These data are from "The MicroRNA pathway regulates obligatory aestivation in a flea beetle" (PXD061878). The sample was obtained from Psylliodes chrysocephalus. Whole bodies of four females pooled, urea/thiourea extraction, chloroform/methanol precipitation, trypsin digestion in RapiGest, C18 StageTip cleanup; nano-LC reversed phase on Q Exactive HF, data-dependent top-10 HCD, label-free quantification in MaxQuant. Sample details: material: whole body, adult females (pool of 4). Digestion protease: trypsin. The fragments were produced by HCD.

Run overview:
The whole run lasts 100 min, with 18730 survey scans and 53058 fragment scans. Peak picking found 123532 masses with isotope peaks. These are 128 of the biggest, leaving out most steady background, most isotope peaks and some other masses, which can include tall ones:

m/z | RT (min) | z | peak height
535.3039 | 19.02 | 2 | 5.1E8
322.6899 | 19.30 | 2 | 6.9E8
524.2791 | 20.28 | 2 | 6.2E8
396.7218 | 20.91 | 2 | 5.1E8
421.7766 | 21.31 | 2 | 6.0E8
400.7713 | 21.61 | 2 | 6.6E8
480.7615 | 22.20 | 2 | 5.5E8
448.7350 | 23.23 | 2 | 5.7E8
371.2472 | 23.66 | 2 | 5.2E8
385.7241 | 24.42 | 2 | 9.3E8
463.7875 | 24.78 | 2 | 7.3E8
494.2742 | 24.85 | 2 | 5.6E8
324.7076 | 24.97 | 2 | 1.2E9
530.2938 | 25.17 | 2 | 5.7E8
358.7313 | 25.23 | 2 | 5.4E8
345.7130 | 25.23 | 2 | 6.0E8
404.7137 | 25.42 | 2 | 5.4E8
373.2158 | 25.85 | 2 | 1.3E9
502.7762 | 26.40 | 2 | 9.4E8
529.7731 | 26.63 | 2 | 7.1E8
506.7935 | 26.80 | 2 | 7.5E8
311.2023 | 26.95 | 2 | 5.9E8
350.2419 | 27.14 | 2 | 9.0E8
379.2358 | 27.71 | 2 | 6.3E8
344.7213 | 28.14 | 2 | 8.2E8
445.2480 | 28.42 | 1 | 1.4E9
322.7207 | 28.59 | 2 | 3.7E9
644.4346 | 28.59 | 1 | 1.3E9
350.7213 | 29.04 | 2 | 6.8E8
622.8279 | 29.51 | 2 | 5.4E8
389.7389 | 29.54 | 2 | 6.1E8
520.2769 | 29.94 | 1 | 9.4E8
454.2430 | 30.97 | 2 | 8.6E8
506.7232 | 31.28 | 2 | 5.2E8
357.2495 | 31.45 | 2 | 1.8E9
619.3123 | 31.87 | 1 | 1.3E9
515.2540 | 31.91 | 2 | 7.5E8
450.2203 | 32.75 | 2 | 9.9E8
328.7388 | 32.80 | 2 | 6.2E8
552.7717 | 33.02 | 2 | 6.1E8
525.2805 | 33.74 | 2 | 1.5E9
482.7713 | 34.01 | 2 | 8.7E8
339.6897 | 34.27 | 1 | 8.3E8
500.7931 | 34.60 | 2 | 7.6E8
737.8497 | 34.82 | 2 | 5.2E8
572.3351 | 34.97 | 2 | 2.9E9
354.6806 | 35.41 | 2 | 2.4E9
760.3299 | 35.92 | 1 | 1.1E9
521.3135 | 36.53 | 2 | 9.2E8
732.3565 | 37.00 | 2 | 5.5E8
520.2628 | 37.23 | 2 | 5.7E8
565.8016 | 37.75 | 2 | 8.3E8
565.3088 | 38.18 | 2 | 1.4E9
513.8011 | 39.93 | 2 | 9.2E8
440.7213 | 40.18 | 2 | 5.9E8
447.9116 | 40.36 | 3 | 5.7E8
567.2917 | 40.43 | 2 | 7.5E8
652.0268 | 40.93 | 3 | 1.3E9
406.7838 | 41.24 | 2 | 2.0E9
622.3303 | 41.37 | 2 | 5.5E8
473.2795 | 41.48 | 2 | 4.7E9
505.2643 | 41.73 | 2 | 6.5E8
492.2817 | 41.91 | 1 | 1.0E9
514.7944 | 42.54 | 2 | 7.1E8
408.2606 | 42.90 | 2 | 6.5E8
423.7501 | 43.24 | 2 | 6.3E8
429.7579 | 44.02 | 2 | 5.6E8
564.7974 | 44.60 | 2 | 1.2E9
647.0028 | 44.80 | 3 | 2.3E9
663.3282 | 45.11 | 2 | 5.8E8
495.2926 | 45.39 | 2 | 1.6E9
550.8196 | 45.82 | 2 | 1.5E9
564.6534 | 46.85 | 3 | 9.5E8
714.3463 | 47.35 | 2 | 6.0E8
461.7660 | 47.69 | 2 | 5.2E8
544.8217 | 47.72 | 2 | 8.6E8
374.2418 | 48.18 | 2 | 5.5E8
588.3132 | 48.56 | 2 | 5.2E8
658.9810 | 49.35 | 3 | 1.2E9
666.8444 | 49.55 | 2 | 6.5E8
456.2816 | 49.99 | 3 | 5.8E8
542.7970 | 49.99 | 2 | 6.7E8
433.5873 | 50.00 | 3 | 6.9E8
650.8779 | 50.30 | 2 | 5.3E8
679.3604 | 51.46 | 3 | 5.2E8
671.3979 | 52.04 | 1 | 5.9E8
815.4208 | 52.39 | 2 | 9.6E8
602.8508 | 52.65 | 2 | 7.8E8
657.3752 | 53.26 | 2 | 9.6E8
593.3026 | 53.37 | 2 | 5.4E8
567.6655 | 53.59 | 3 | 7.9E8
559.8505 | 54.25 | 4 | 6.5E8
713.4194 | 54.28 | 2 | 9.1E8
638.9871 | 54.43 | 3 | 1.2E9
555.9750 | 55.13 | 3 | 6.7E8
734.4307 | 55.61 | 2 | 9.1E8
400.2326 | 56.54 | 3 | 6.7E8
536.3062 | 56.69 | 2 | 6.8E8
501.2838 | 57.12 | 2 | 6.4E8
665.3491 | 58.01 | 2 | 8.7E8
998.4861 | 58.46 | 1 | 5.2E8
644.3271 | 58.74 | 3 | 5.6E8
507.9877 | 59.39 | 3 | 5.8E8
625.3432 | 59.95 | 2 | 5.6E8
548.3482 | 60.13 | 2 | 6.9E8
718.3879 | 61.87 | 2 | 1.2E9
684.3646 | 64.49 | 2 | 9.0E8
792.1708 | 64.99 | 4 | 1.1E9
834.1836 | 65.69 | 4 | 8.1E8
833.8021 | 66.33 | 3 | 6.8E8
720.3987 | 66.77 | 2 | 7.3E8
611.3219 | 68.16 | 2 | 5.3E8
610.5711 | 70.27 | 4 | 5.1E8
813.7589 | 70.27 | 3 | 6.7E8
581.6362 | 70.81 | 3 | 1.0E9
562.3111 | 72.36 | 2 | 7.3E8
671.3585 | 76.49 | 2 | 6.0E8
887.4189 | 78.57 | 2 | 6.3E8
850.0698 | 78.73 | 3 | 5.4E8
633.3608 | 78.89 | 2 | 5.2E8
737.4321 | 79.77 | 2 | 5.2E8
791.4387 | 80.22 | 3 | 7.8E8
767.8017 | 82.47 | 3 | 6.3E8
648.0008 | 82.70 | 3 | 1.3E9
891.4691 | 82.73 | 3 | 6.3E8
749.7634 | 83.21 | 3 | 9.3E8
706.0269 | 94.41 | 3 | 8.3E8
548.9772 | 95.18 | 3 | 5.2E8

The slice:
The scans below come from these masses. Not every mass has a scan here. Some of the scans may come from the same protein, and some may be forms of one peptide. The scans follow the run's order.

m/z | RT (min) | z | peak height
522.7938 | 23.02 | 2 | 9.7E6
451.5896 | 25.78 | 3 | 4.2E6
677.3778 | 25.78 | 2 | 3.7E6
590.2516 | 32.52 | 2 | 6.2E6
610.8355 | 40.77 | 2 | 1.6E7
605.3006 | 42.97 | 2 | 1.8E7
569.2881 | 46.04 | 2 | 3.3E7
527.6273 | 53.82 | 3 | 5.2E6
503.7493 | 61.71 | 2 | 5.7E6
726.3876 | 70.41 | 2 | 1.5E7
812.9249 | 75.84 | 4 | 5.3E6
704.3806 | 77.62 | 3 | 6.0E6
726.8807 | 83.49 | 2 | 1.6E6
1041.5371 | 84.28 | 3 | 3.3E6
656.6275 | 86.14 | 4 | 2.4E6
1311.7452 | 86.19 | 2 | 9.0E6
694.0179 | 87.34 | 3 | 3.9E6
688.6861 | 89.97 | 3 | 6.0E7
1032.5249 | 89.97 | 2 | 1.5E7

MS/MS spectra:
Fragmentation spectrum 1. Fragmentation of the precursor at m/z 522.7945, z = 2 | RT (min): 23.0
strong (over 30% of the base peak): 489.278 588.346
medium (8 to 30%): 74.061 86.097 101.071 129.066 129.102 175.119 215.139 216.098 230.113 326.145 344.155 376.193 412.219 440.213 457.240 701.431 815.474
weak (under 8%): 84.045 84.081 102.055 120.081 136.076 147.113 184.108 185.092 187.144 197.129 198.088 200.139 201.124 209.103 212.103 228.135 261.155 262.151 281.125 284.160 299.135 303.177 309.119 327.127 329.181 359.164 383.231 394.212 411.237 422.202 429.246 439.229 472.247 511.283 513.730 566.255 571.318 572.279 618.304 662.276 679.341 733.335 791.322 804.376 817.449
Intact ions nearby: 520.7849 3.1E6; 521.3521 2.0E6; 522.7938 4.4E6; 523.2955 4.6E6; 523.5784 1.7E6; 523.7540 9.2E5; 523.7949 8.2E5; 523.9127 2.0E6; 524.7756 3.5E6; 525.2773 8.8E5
Best candidate: GATNIVLNSR
Confidence: 99%
Other contenders: none
Peak assignments: y5 (588.346), y4 (489.278), y6 (701.431), int. TN (216.098), imm(L/I) (86.097), y3 (376.193), y7 (815.474), b2 (129.066), b4-H2O (326.145), y1 (175.119), b3 (230.113), b5-NH3 (440.213), imm(T) (74.061), b5 (457.240), b4 (344.155), a2 (101.071), int. NI-CO (200.139), int. NI (228.135), b3-H2O (212.103), int. TNI (329.181), int. TN-H2O (198.088), a5 (429.246), b4-NH3 (327.127), y2 (262.151), b5-H2O (439.229), y3-NH3 (359.164), y4-NH3 (472.247), y5-NH3 (571.318)

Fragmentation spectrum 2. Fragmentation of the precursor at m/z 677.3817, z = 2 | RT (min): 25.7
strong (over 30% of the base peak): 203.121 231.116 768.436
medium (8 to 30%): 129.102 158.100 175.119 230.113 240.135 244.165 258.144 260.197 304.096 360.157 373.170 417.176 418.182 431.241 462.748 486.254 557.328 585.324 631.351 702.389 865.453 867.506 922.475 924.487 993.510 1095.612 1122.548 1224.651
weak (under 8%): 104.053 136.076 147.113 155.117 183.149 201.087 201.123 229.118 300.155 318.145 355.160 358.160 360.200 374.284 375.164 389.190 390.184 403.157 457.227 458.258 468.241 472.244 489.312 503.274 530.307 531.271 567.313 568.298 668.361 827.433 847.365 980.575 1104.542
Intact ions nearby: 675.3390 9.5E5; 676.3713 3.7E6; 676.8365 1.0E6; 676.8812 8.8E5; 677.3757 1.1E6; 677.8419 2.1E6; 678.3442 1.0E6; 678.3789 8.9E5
Best candidate: KEDLVPTNAPIR at M+1
Confidence: 99%
Other contenders: none
Peak assignments: y7 (768.436), b5 (585.324), y8 (867.506), y10 (1095.612), a5 (557.328), y1 (175.119), b3 (373.170), b2-H2O (240.135), y11 (1224.651), b4 (486.254), b2 (258.144), y9 (980.575), p-NH3 2+ (668.361), b3-H2O (355.160), a4 (458.258), b5-H2O (567.313), int. EDL (358.160), int. EDLV (457.227), b5-NH3 (568.298), b4-H2O (468.241)

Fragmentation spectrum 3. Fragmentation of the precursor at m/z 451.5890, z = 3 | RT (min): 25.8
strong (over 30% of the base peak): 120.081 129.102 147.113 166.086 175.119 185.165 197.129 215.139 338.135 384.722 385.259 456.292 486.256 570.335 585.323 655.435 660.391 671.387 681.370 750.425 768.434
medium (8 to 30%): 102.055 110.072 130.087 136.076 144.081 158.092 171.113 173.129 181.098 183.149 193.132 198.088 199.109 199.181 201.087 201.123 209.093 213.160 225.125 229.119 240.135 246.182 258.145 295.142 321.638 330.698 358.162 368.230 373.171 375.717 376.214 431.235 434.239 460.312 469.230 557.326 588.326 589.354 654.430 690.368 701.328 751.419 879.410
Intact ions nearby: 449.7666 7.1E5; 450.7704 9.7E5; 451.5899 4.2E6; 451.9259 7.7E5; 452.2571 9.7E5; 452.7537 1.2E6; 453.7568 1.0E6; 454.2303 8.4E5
Best candidate: KEDLVPTNAPIR
Confidence: 99%
Other contenders: none
Peak assignments: y1 (175.119), int. VP (197.129), b5 (585.323), y3 (385.259), y5 (570.335), b4 (486.256), int. LV-CO (185.165), y7 2+ (384.722), y7-H2O (750.425), y4 (456.292), y7 (768.434), y6 (671.387), a5 (557.326), int. PT-CO (171.113), imm(E) (102.055), b2 (258.145), int. DL-CO (201.123), y3 2+ (193.132), y1-NH3 (158.092), b3 (373.171), b2-H2O (240.135), int. DL (229.119), int. PT (199.109), y3-NH3 (368.230), int. LV (213.160), int. EDL (358.162), int. PT-H2O (181.098), b4-NH3 (469.230), y7-H2O 2+ (375.717)

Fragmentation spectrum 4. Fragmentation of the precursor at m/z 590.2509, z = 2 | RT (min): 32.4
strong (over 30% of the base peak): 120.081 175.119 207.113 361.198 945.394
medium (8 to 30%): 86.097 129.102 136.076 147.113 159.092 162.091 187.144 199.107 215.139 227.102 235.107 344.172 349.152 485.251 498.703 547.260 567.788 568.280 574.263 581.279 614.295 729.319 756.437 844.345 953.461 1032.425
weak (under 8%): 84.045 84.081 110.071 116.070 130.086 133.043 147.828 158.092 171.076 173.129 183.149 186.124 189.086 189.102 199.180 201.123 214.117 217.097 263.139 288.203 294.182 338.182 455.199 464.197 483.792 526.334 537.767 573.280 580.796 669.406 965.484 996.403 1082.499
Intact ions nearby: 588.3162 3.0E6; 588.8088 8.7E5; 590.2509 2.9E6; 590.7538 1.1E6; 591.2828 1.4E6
Best candidate: FSTDDEFYR
Confidence: 99%
Other contenders: none
Peak assignments: imm(F) (120.081), a2 (207.113), y7 (945.394), y1 (175.119), y8 (1032.425), y6 (844.345), b2 (235.107), y5 (729.319), y4 (614.295), imm(Y) (136.076), y3 (485.251), b2-H2O (217.097), y2 (338.182), int. ST (189.086), imm(E-H2O) (84.045), y7-H2O 2+ (464.197), int. ST-H2O (171.076), y1-NH3 (158.092)

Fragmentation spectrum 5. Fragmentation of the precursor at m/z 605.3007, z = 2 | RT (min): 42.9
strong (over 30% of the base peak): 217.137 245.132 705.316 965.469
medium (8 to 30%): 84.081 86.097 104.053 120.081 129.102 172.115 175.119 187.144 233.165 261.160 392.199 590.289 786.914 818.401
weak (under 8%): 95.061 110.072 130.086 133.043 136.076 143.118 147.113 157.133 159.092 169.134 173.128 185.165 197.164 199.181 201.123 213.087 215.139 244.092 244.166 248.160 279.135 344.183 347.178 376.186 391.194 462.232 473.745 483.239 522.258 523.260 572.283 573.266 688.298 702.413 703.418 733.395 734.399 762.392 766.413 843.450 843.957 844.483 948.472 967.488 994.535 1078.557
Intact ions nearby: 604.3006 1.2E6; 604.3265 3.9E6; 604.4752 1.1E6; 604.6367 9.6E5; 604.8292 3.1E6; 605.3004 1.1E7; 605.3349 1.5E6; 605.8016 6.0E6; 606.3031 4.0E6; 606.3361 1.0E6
Best candidate: MIFIDQATDR
Confidence: 99%
Other contenders: none
Peak assignments: a2 (217.137), y8 (965.469), b2 (245.132), y6 (705.316), imm(F) (120.081), int. IF-CO (233.165), y7 (818.401), imm(L/I) (86.097), y5 (590.289), y1 (175.119), b3 (392.199), imm(M) (104.053), int. IF (261.160), y4 (462.232), y3 (391.194), y9 (1078.557), y5-NH3 (573.266), int. FID (376.186), y8 2+ (483.239), int. DQ (244.092), y5-H2O (572.283)

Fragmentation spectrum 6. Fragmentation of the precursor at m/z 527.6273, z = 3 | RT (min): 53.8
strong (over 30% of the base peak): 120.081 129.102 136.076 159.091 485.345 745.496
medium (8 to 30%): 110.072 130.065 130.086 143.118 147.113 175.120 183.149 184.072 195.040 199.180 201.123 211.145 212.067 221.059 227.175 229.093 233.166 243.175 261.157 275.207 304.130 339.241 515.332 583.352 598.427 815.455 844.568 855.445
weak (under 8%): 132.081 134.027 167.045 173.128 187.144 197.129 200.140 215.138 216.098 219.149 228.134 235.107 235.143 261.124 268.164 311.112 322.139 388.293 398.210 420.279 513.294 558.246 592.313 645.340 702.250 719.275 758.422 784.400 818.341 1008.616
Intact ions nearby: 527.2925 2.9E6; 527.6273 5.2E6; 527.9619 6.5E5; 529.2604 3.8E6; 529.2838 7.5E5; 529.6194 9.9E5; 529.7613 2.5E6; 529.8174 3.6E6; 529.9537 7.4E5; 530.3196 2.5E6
Best candidate: NNWGTYVFLPLKK at M+1
Confidence: 99%
Other contenders: none
Peak assignments: imm(F) (120.081), y4 (485.345), imm(Y) (136.076), y1-H2O (129.102), imm(W) (159.091), y6 (745.496), y2 (275.207), int. PLK (339.241), b2-NH3 (212.067), int. LP (211.145), y5 (598.427), int. LP-CO (183.149), y7 (844.568), b2 (229.093), y4 2+ (243.175), y1 (147.113), y1-NH3 (130.086), y10 2+ (583.352), int. GTY-H2O (304.130), int. GTY (322.139), b6-NH3 (719.275), y3 (388.293), b7-NH3 (818.341)

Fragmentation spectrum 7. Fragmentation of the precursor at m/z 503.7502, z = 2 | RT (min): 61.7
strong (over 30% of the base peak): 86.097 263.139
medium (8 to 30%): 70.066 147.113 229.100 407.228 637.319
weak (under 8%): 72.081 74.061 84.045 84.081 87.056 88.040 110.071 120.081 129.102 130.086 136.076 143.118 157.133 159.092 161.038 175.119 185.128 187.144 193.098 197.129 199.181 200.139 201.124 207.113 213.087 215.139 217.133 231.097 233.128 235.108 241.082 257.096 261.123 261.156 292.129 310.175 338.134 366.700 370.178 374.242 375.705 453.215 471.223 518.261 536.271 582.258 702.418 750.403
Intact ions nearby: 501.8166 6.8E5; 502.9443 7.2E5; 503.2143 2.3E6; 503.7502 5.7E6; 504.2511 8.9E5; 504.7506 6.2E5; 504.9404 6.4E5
Best candidate: C[+39.9949]LLTEPYK
Confidence: 75%
Other contenders: none
Peak assignments: imm(L/I) (86.097), y3 (407.228), y5 (637.319), a2 (229.100), imm(P) (70.066), y1 (147.113), imm(Y) (136.076), y4-H2O (518.261), y1-H2O (129.102), y4 (536.271), y6 (750.403), int. LT (215.139), y1-NH3 (130.086), y2 (310.175), int. PY-CO (233.128), int. PY (261.123), b4-H2O (453.215), imm(T) (74.061), int. TE-H2O (213.087), b3 (370.178), b4 (471.223), int. LT-CO (187.144), imm(K-NH3) (84.081), b2 (257.096), int. LT-H2O (197.129), int. TE (231.097), y6 2+ (375.705), y6-H2O 2+ (366.700), b5-H2O (582.258), imm(E-H2O) (84.045)

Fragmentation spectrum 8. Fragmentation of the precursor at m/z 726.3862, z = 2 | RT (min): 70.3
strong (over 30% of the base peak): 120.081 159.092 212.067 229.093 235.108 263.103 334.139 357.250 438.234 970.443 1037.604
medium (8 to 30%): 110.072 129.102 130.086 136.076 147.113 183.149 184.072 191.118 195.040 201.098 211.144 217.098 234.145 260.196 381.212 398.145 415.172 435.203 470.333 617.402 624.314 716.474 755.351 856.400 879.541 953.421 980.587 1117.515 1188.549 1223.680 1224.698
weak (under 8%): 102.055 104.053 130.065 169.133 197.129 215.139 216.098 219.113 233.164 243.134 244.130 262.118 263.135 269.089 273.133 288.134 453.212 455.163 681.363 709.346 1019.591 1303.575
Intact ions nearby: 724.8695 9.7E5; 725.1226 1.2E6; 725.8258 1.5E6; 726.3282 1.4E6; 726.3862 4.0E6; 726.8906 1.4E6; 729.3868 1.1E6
Best candidate: NNWGTYVFLPLK
Confidence: 99%
Other contenders: none
Peak assignments: imm(F) (120.081), y3 (357.250), b2 (229.093), y9 (1037.604), imm(W) (159.092), b2-NH3 (212.067), y1 (147.113), y4 (470.333), y1-H2O (129.102), b3 (415.172), y10 (1223.680), y5 (617.402), imm(Y) (136.076), y7 (879.541), int. LP (211.144), y1-NH3 (130.086), y6 (716.474), y8 (980.587), int. LP-CO (183.149), b3-NH3 (398.145), y2 (260.196), a2 (201.098), b4-NH3 (455.163), y9-H2O (1019.591)

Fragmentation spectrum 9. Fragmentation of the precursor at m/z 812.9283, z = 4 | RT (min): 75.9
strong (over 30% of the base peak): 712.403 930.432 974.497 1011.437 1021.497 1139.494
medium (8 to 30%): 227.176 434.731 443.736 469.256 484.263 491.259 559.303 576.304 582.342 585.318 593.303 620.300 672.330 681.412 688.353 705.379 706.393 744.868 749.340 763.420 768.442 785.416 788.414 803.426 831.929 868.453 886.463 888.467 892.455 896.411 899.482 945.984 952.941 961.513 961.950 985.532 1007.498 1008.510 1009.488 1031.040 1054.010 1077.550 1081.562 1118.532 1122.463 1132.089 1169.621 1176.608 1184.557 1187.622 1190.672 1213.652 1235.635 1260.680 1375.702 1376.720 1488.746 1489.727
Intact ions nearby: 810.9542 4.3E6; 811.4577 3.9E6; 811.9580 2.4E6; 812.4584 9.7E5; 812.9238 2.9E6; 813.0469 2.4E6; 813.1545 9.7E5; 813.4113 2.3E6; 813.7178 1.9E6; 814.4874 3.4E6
Best candidate: KDVGNGTITVTTIGDLSSIDWIERPFEGVK at M+1
Confidence: 90%
Other contenders: none
Peak assignments: y17 2+ (974.497), y14 2+ (831.929), y18 2+ (1031.040), y15 2+ (888.467), b9-H2O (868.453), y19 2+ (1081.562), b9 (886.463), y16 2+ (945.984), y20 2+ (1132.089), b8 (785.416), b10 (985.532), y13 2+ (788.414), b12-H2O (1169.621), b12-H2O 2+ (585.318), b10-H2O 2+ (484.263), y11 2+ (688.353), b9-H2O 2+ (434.731), b12 (1187.622), y10 (1260.680), y11 (1375.702), b9 2+ (443.736), b7 (672.330), y8 (961.513)

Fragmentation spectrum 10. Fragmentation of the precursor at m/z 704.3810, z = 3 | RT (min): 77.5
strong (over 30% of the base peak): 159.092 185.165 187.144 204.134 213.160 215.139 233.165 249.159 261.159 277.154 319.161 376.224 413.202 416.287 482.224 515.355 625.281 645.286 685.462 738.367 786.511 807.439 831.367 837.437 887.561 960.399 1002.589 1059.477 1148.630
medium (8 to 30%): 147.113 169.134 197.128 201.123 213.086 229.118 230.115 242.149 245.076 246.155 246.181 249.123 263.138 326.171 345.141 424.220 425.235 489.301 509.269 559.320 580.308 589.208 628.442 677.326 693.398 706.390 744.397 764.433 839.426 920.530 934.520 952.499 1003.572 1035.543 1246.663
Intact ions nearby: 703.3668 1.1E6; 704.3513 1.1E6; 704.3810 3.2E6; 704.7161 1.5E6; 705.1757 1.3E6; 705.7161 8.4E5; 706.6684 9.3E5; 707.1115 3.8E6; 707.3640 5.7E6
Best candidate: VIYLFTQDEDTTGIVGLVK
Confidence: 99%
Other contenders: none
Peak assignments: a2 (185.165), y7 (685.462), b2 (213.160), b3 (376.224), y8 (786.511), y5 (515.355), y4 (416.287), y10 (1002.589), y9 (887.561), y1 (147.113), y2 (246.181), b4 (489.301), y6 (628.442), int. TQD (345.141), y12 (1246.663)

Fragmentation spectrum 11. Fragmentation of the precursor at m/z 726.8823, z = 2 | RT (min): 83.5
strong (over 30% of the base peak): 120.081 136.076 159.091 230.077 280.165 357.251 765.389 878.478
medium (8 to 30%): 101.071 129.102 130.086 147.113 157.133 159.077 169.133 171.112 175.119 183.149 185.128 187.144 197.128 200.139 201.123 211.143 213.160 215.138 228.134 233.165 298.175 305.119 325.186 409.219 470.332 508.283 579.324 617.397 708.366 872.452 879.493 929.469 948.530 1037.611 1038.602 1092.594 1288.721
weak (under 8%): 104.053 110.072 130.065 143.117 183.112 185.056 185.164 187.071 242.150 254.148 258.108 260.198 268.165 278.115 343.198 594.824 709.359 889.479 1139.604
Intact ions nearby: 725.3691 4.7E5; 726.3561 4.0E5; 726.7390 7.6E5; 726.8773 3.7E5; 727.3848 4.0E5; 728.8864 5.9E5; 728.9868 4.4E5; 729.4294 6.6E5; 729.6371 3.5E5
Against scan 8, this peptide measures about 0.99 Da heavier. Shared peaks include scan 8's y1, y2, y3, y4, y5 and y9.
Best candidate: NN[+0.9840]WGTYVFLPLK
Confidence: 65%
Other contenders: N[+0.9840]NWGTYVFLPLK (confidence 25%)
Peak assignments for the first candidate: imm(F) (120.081), y3 (357.251), imm(W) (159.091), b2 (230.077), imm(Y) (136.076), y9 (1037.611), y1 (147.113), y1-H2O (129.102), y5 (617.397), y1-NH3 (130.086), y4 (470.332), y2 (260.198)

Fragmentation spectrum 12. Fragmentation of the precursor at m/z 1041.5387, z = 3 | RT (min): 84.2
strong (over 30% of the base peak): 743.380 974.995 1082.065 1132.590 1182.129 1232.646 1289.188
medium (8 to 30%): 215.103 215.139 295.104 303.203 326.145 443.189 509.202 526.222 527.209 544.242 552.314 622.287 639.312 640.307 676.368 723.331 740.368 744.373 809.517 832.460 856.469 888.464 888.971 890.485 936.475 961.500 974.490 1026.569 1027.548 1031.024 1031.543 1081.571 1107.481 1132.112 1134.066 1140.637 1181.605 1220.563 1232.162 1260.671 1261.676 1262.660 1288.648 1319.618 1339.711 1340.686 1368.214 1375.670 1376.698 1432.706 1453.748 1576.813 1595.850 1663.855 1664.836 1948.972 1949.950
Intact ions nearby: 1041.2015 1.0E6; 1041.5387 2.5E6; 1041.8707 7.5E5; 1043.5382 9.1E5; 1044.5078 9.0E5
Best candidate: DVGNGTITVTTIGDLSSIDWIERPFEGVK at M+3
Confidence: 99%
Other contenders: none
Peak assignments: y17 2+ 13C (974.995), y19 2+ 13C (1082.065), y22 2+ (1232.162), b2 (215.103), y10 13C (1261.676), y17 2+ (974.490), b6-H2O (526.222), y10 (1260.671), y15 2+ 13C (888.971), b6-NH3 (527.209), y7 (832.460), y3 (303.203), y6 (676.368), b7-H2O (639.312), y19 2+ (1081.571), y8 (961.500), b5 (443.189), y18 2+ (1031.024), y21 2+ (1181.605), y15 2+ (888.464), b6 (544.242), b8-H2O (740.368)

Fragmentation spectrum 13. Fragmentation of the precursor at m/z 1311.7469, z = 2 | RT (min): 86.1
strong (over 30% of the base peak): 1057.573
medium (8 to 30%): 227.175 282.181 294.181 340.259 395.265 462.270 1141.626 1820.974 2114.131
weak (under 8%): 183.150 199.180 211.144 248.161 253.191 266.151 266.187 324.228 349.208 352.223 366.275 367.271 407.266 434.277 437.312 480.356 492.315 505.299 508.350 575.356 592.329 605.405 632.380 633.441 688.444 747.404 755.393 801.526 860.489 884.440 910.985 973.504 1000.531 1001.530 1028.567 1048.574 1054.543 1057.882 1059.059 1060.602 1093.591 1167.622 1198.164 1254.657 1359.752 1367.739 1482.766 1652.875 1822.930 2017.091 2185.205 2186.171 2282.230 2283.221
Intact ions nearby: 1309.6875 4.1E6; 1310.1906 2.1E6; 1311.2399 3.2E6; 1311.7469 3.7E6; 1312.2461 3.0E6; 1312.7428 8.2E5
Best candidate: ILLPAPPVPAGLDISIGLEYSGVTTK at M+1
Confidence: 99%
Other contenders: none
Peak assignments: y21 2+ (1057.573), y18 (1820.974), int. PPV (294.181), b2 (227.175), int. PAPPV (462.270), y21 (2114.131), y23 2+ (1141.626), int. LPA (282.181), int. LLPA (395.265), b3 (340.259), b5 (508.350), y10 (1054.543), b8 (801.526), y3 (349.208), y24 2+ (1198.164), a2 (199.180), y13 (1367.739), y20 (2017.091), y12 (1254.657), y7 (755.393), y6 (592.329), int. LLP (324.228), y23 13C (2283.221), y18 2+ (910.985), y5 (505.299), b4 (437.312), y16 (1652.875), y21-H2O 2+ (1048.574), y14 (1482.766), a5 (480.356), int. LP (211.144), y8 (884.440), y2 (248.161), y23 (2282.230), int. PAP (266.151), y11 (1167.622), b6 (605.405), y20-NH3 2+ (1000.531), int. LP-CO (183.150)

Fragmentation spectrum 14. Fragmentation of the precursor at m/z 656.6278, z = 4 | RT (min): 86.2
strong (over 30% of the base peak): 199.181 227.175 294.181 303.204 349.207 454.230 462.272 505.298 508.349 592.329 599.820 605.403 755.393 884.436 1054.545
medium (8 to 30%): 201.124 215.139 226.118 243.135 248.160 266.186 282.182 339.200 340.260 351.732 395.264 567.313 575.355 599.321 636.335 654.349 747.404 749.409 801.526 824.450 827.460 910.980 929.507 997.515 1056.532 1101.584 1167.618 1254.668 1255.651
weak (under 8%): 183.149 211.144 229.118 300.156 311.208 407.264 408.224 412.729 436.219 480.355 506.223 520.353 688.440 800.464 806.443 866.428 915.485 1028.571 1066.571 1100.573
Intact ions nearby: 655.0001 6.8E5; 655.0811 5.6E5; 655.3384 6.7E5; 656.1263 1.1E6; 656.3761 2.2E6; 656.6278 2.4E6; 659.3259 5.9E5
Best candidate: ILLPAPPVPAGLDISIGLEYSGVTTK at M+2
Confidence: 99%
Other contenders: none
Peak assignments: b2 (227.175), y7 (755.393), b5 (508.349), y10 (1054.545), y8 (884.436), int. PAGLD (454.230), int. PPV (294.181), y6 (592.329), a2 (199.181), int. PAPPV (462.272), y3 (349.207), y5 (505.298), b6 (605.403), b8 (801.526), int. IS (201.124), y12 (1254.668), b3 (340.260), int. PAGLDI (567.313), y2 (248.160), int. PAG (226.118), y9 (997.515), int. LPA (282.182), y11 (1167.618), int. LLPA (395.264), y18 2+ (910.980), int. LE (243.135), int. LE-CO (215.139), int. PAGL (339.200), int. GLE (300.156), int. LP-CO (183.149), int. LP (211.144), a5 (480.355), y8-H2O (866.428), int. LD (229.118)

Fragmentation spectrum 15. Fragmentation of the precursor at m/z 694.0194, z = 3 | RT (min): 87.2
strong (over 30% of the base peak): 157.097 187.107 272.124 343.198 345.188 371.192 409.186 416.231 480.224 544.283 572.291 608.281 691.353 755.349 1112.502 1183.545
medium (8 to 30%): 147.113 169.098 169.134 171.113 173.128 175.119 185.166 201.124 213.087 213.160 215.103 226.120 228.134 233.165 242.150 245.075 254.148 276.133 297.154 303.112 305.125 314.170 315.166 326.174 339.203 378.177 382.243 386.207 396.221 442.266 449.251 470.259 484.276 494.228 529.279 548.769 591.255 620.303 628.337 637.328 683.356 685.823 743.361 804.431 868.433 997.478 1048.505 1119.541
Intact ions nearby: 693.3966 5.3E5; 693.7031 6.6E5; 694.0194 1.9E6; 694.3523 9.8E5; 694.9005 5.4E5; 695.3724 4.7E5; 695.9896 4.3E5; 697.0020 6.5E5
Best candidate: GVDVVLNSLADELFQASM[+15.9949]R
Confidence: 99%
Other contenders: none
Peak assignments: y6 (755.349), y5 (608.281), b3 (272.124), y4 (480.224), b4 (371.192), y6-CH4SO (691.353), y3 (409.186), y5-CH4SO (544.283), b2 (157.097), y10 (1183.545), a4 (343.198), y9 (1112.502), y3-CH4SO (345.188), int. VD-CO (187.107), y10-CH4SO (1119.541), int. LNS (315.166), b5 (470.259), y7 (868.433), int. LN (228.134), y7-CH4SO (804.431), y1 (175.119), y9-CH4SO (1048.505), int. VD (215.103), int. SL (201.124), int. LNS-H2O (297.154), y6 2+ (378.177), y2-NH3 (305.125), int. VDV (314.170), int. FQ (276.133), y8 (997.478), int. SL-CO (173.128), int. VL-CO (185.166), int. VL (213.160), y5-NH3 (591.255), a5 (442.266), int. DE (245.075)

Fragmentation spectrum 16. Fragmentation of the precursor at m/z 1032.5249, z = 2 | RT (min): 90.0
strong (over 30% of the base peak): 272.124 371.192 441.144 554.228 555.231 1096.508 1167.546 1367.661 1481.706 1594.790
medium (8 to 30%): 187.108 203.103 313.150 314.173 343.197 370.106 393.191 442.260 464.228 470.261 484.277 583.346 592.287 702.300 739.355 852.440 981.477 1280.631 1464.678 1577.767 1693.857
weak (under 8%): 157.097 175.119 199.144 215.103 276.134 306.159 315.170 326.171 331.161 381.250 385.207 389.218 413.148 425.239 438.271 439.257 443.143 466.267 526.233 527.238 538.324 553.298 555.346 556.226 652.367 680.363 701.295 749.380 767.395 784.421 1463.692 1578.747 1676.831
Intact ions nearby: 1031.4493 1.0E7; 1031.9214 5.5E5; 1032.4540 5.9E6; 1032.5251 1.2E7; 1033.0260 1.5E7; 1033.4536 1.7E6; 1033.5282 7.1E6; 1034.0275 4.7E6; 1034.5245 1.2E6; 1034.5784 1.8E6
Compared with scan 15, the neutral mass is about 16.00 Da lighter. Recurring here: scan 15's b2, b3, b4, b5 and y1. Shifted by that mass: scan 15's y3 to 393.191, y4 to 464.228, y5 to 592.287, y6 to 739.355, y7 to 852.440.
Best candidate: GVDVVLNSLADELFQASMR
Confidence: 99%
Other contenders: none
Peak assignments: b4 (371.192), y10 (1167.546), y13 (1481.706), y14 (1594.790), b3 (272.124), y12 (1367.661), y9 (1096.508), y11 (1280.631), b5 (470.261), a4 (343.197), y6 (739.355), y8 (981.477), y4 (464.228), y3 (393.191), y15 (1693.857), y5 (592.287), y7 (852.440), int. VDV (314.173), y13-NH3 (1464.678), y14-NH3 (1577.767), int. VD-CO (187.108), b6 (583.346), y1 (175.119), int. VD (215.103), int. FQ (276.134), y2 (306.159), b2 (157.097), a6 (555.346), y13-H2O (1463.692), b8-NH3 (767.395), b7-NH3 (680.363), b8 (784.421), int. LFQ (389.218), int. VV (199.144), y15-NH3 (1676.831)

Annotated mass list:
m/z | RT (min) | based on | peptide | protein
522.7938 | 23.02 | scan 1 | GATNIVLNSR | Fatty acid synthase (A0A9P0G9W7)
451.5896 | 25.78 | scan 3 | KEDLVPTNAPIR | Fatty acid synthase (A0A9P0G9W7)
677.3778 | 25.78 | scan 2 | KEDLVPTNAPIR at M+1 | Fatty acid synthase (A0A9P0G9W7)
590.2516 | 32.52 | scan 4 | FSTDDEFYR | Fatty acid synthase (A0A9P0G9W7)
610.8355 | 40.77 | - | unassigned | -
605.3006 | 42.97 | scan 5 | MIFIDQATDR | Fatty acid synthase (A0A9P0G9W7)
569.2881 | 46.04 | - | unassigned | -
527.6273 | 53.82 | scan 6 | NNWGTYVFLPLKK at M+1 | Fatty acid synthase (A0A9P0G9W7)
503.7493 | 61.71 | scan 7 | C[+39.9949]LLTEPYK (uncertain) | Fatty acid synthase (A0A9P0G9W7), if the peptide is right
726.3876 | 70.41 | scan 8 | NNWGTYVFLPLK | Fatty acid synthase (A0A9P0G9W7)
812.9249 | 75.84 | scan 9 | KDVGNGTITVTTIGDLSSIDWIERPFEGVK at M+1 | Fatty acid synthase (A0A9P0G9W7)
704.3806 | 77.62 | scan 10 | VIYLFTQDEDTTGIVGLVK | Fatty acid synthase (A0A9P0G9W7)
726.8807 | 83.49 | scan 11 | NN[+0.9840]WGTYVFLPLK (uncertain) | Fatty acid synthase (A0A9P0G9W7)
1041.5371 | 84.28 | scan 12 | DVGNGTITVTTIGDLSSIDWIERPFEGVK at M+3 | Fatty acid synthase (A0A9P0G9W7)
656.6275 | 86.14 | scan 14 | ILLPAPPVPAGLDISIGLEYSGVTTK at M+2 | Fatty acid synthase (A0A9P0G9W7)
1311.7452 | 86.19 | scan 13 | ILLPAPPVPAGLDISIGLEYSGVTTK at M+1 | Fatty acid synthase (A0A9P0G9W7)
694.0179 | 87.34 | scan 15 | GVDVVLNSLADELFQASM[+15.9949]R | Fatty acid synthase (A0A9P0G9W7)
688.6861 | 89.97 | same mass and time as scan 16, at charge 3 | GVDVVLNSLADELFQASMR | Fatty acid synthase (A0A9P0G9W7)
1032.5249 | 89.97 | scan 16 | GVDVVLNSLADELFQASMR | Fatty acid synthase (A0A9P0G9W7)

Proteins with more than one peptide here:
- Scans 1, 2, 3, 4, 5, 6, 8, 9, 10, 11, 12, 13, 14, 15 and 16: 11 peptides of Fatty acid synthase (PSYICH_LOCUS3221, A0A9P0G9W7). These scans cover residues 1281-1299, 1312-1330, 1345-1357, 1361-1390, 1417-1442, 1573-1591, 1691-1702 and 1739-1748 of its 2318 residues. Scan 7 may belong here too.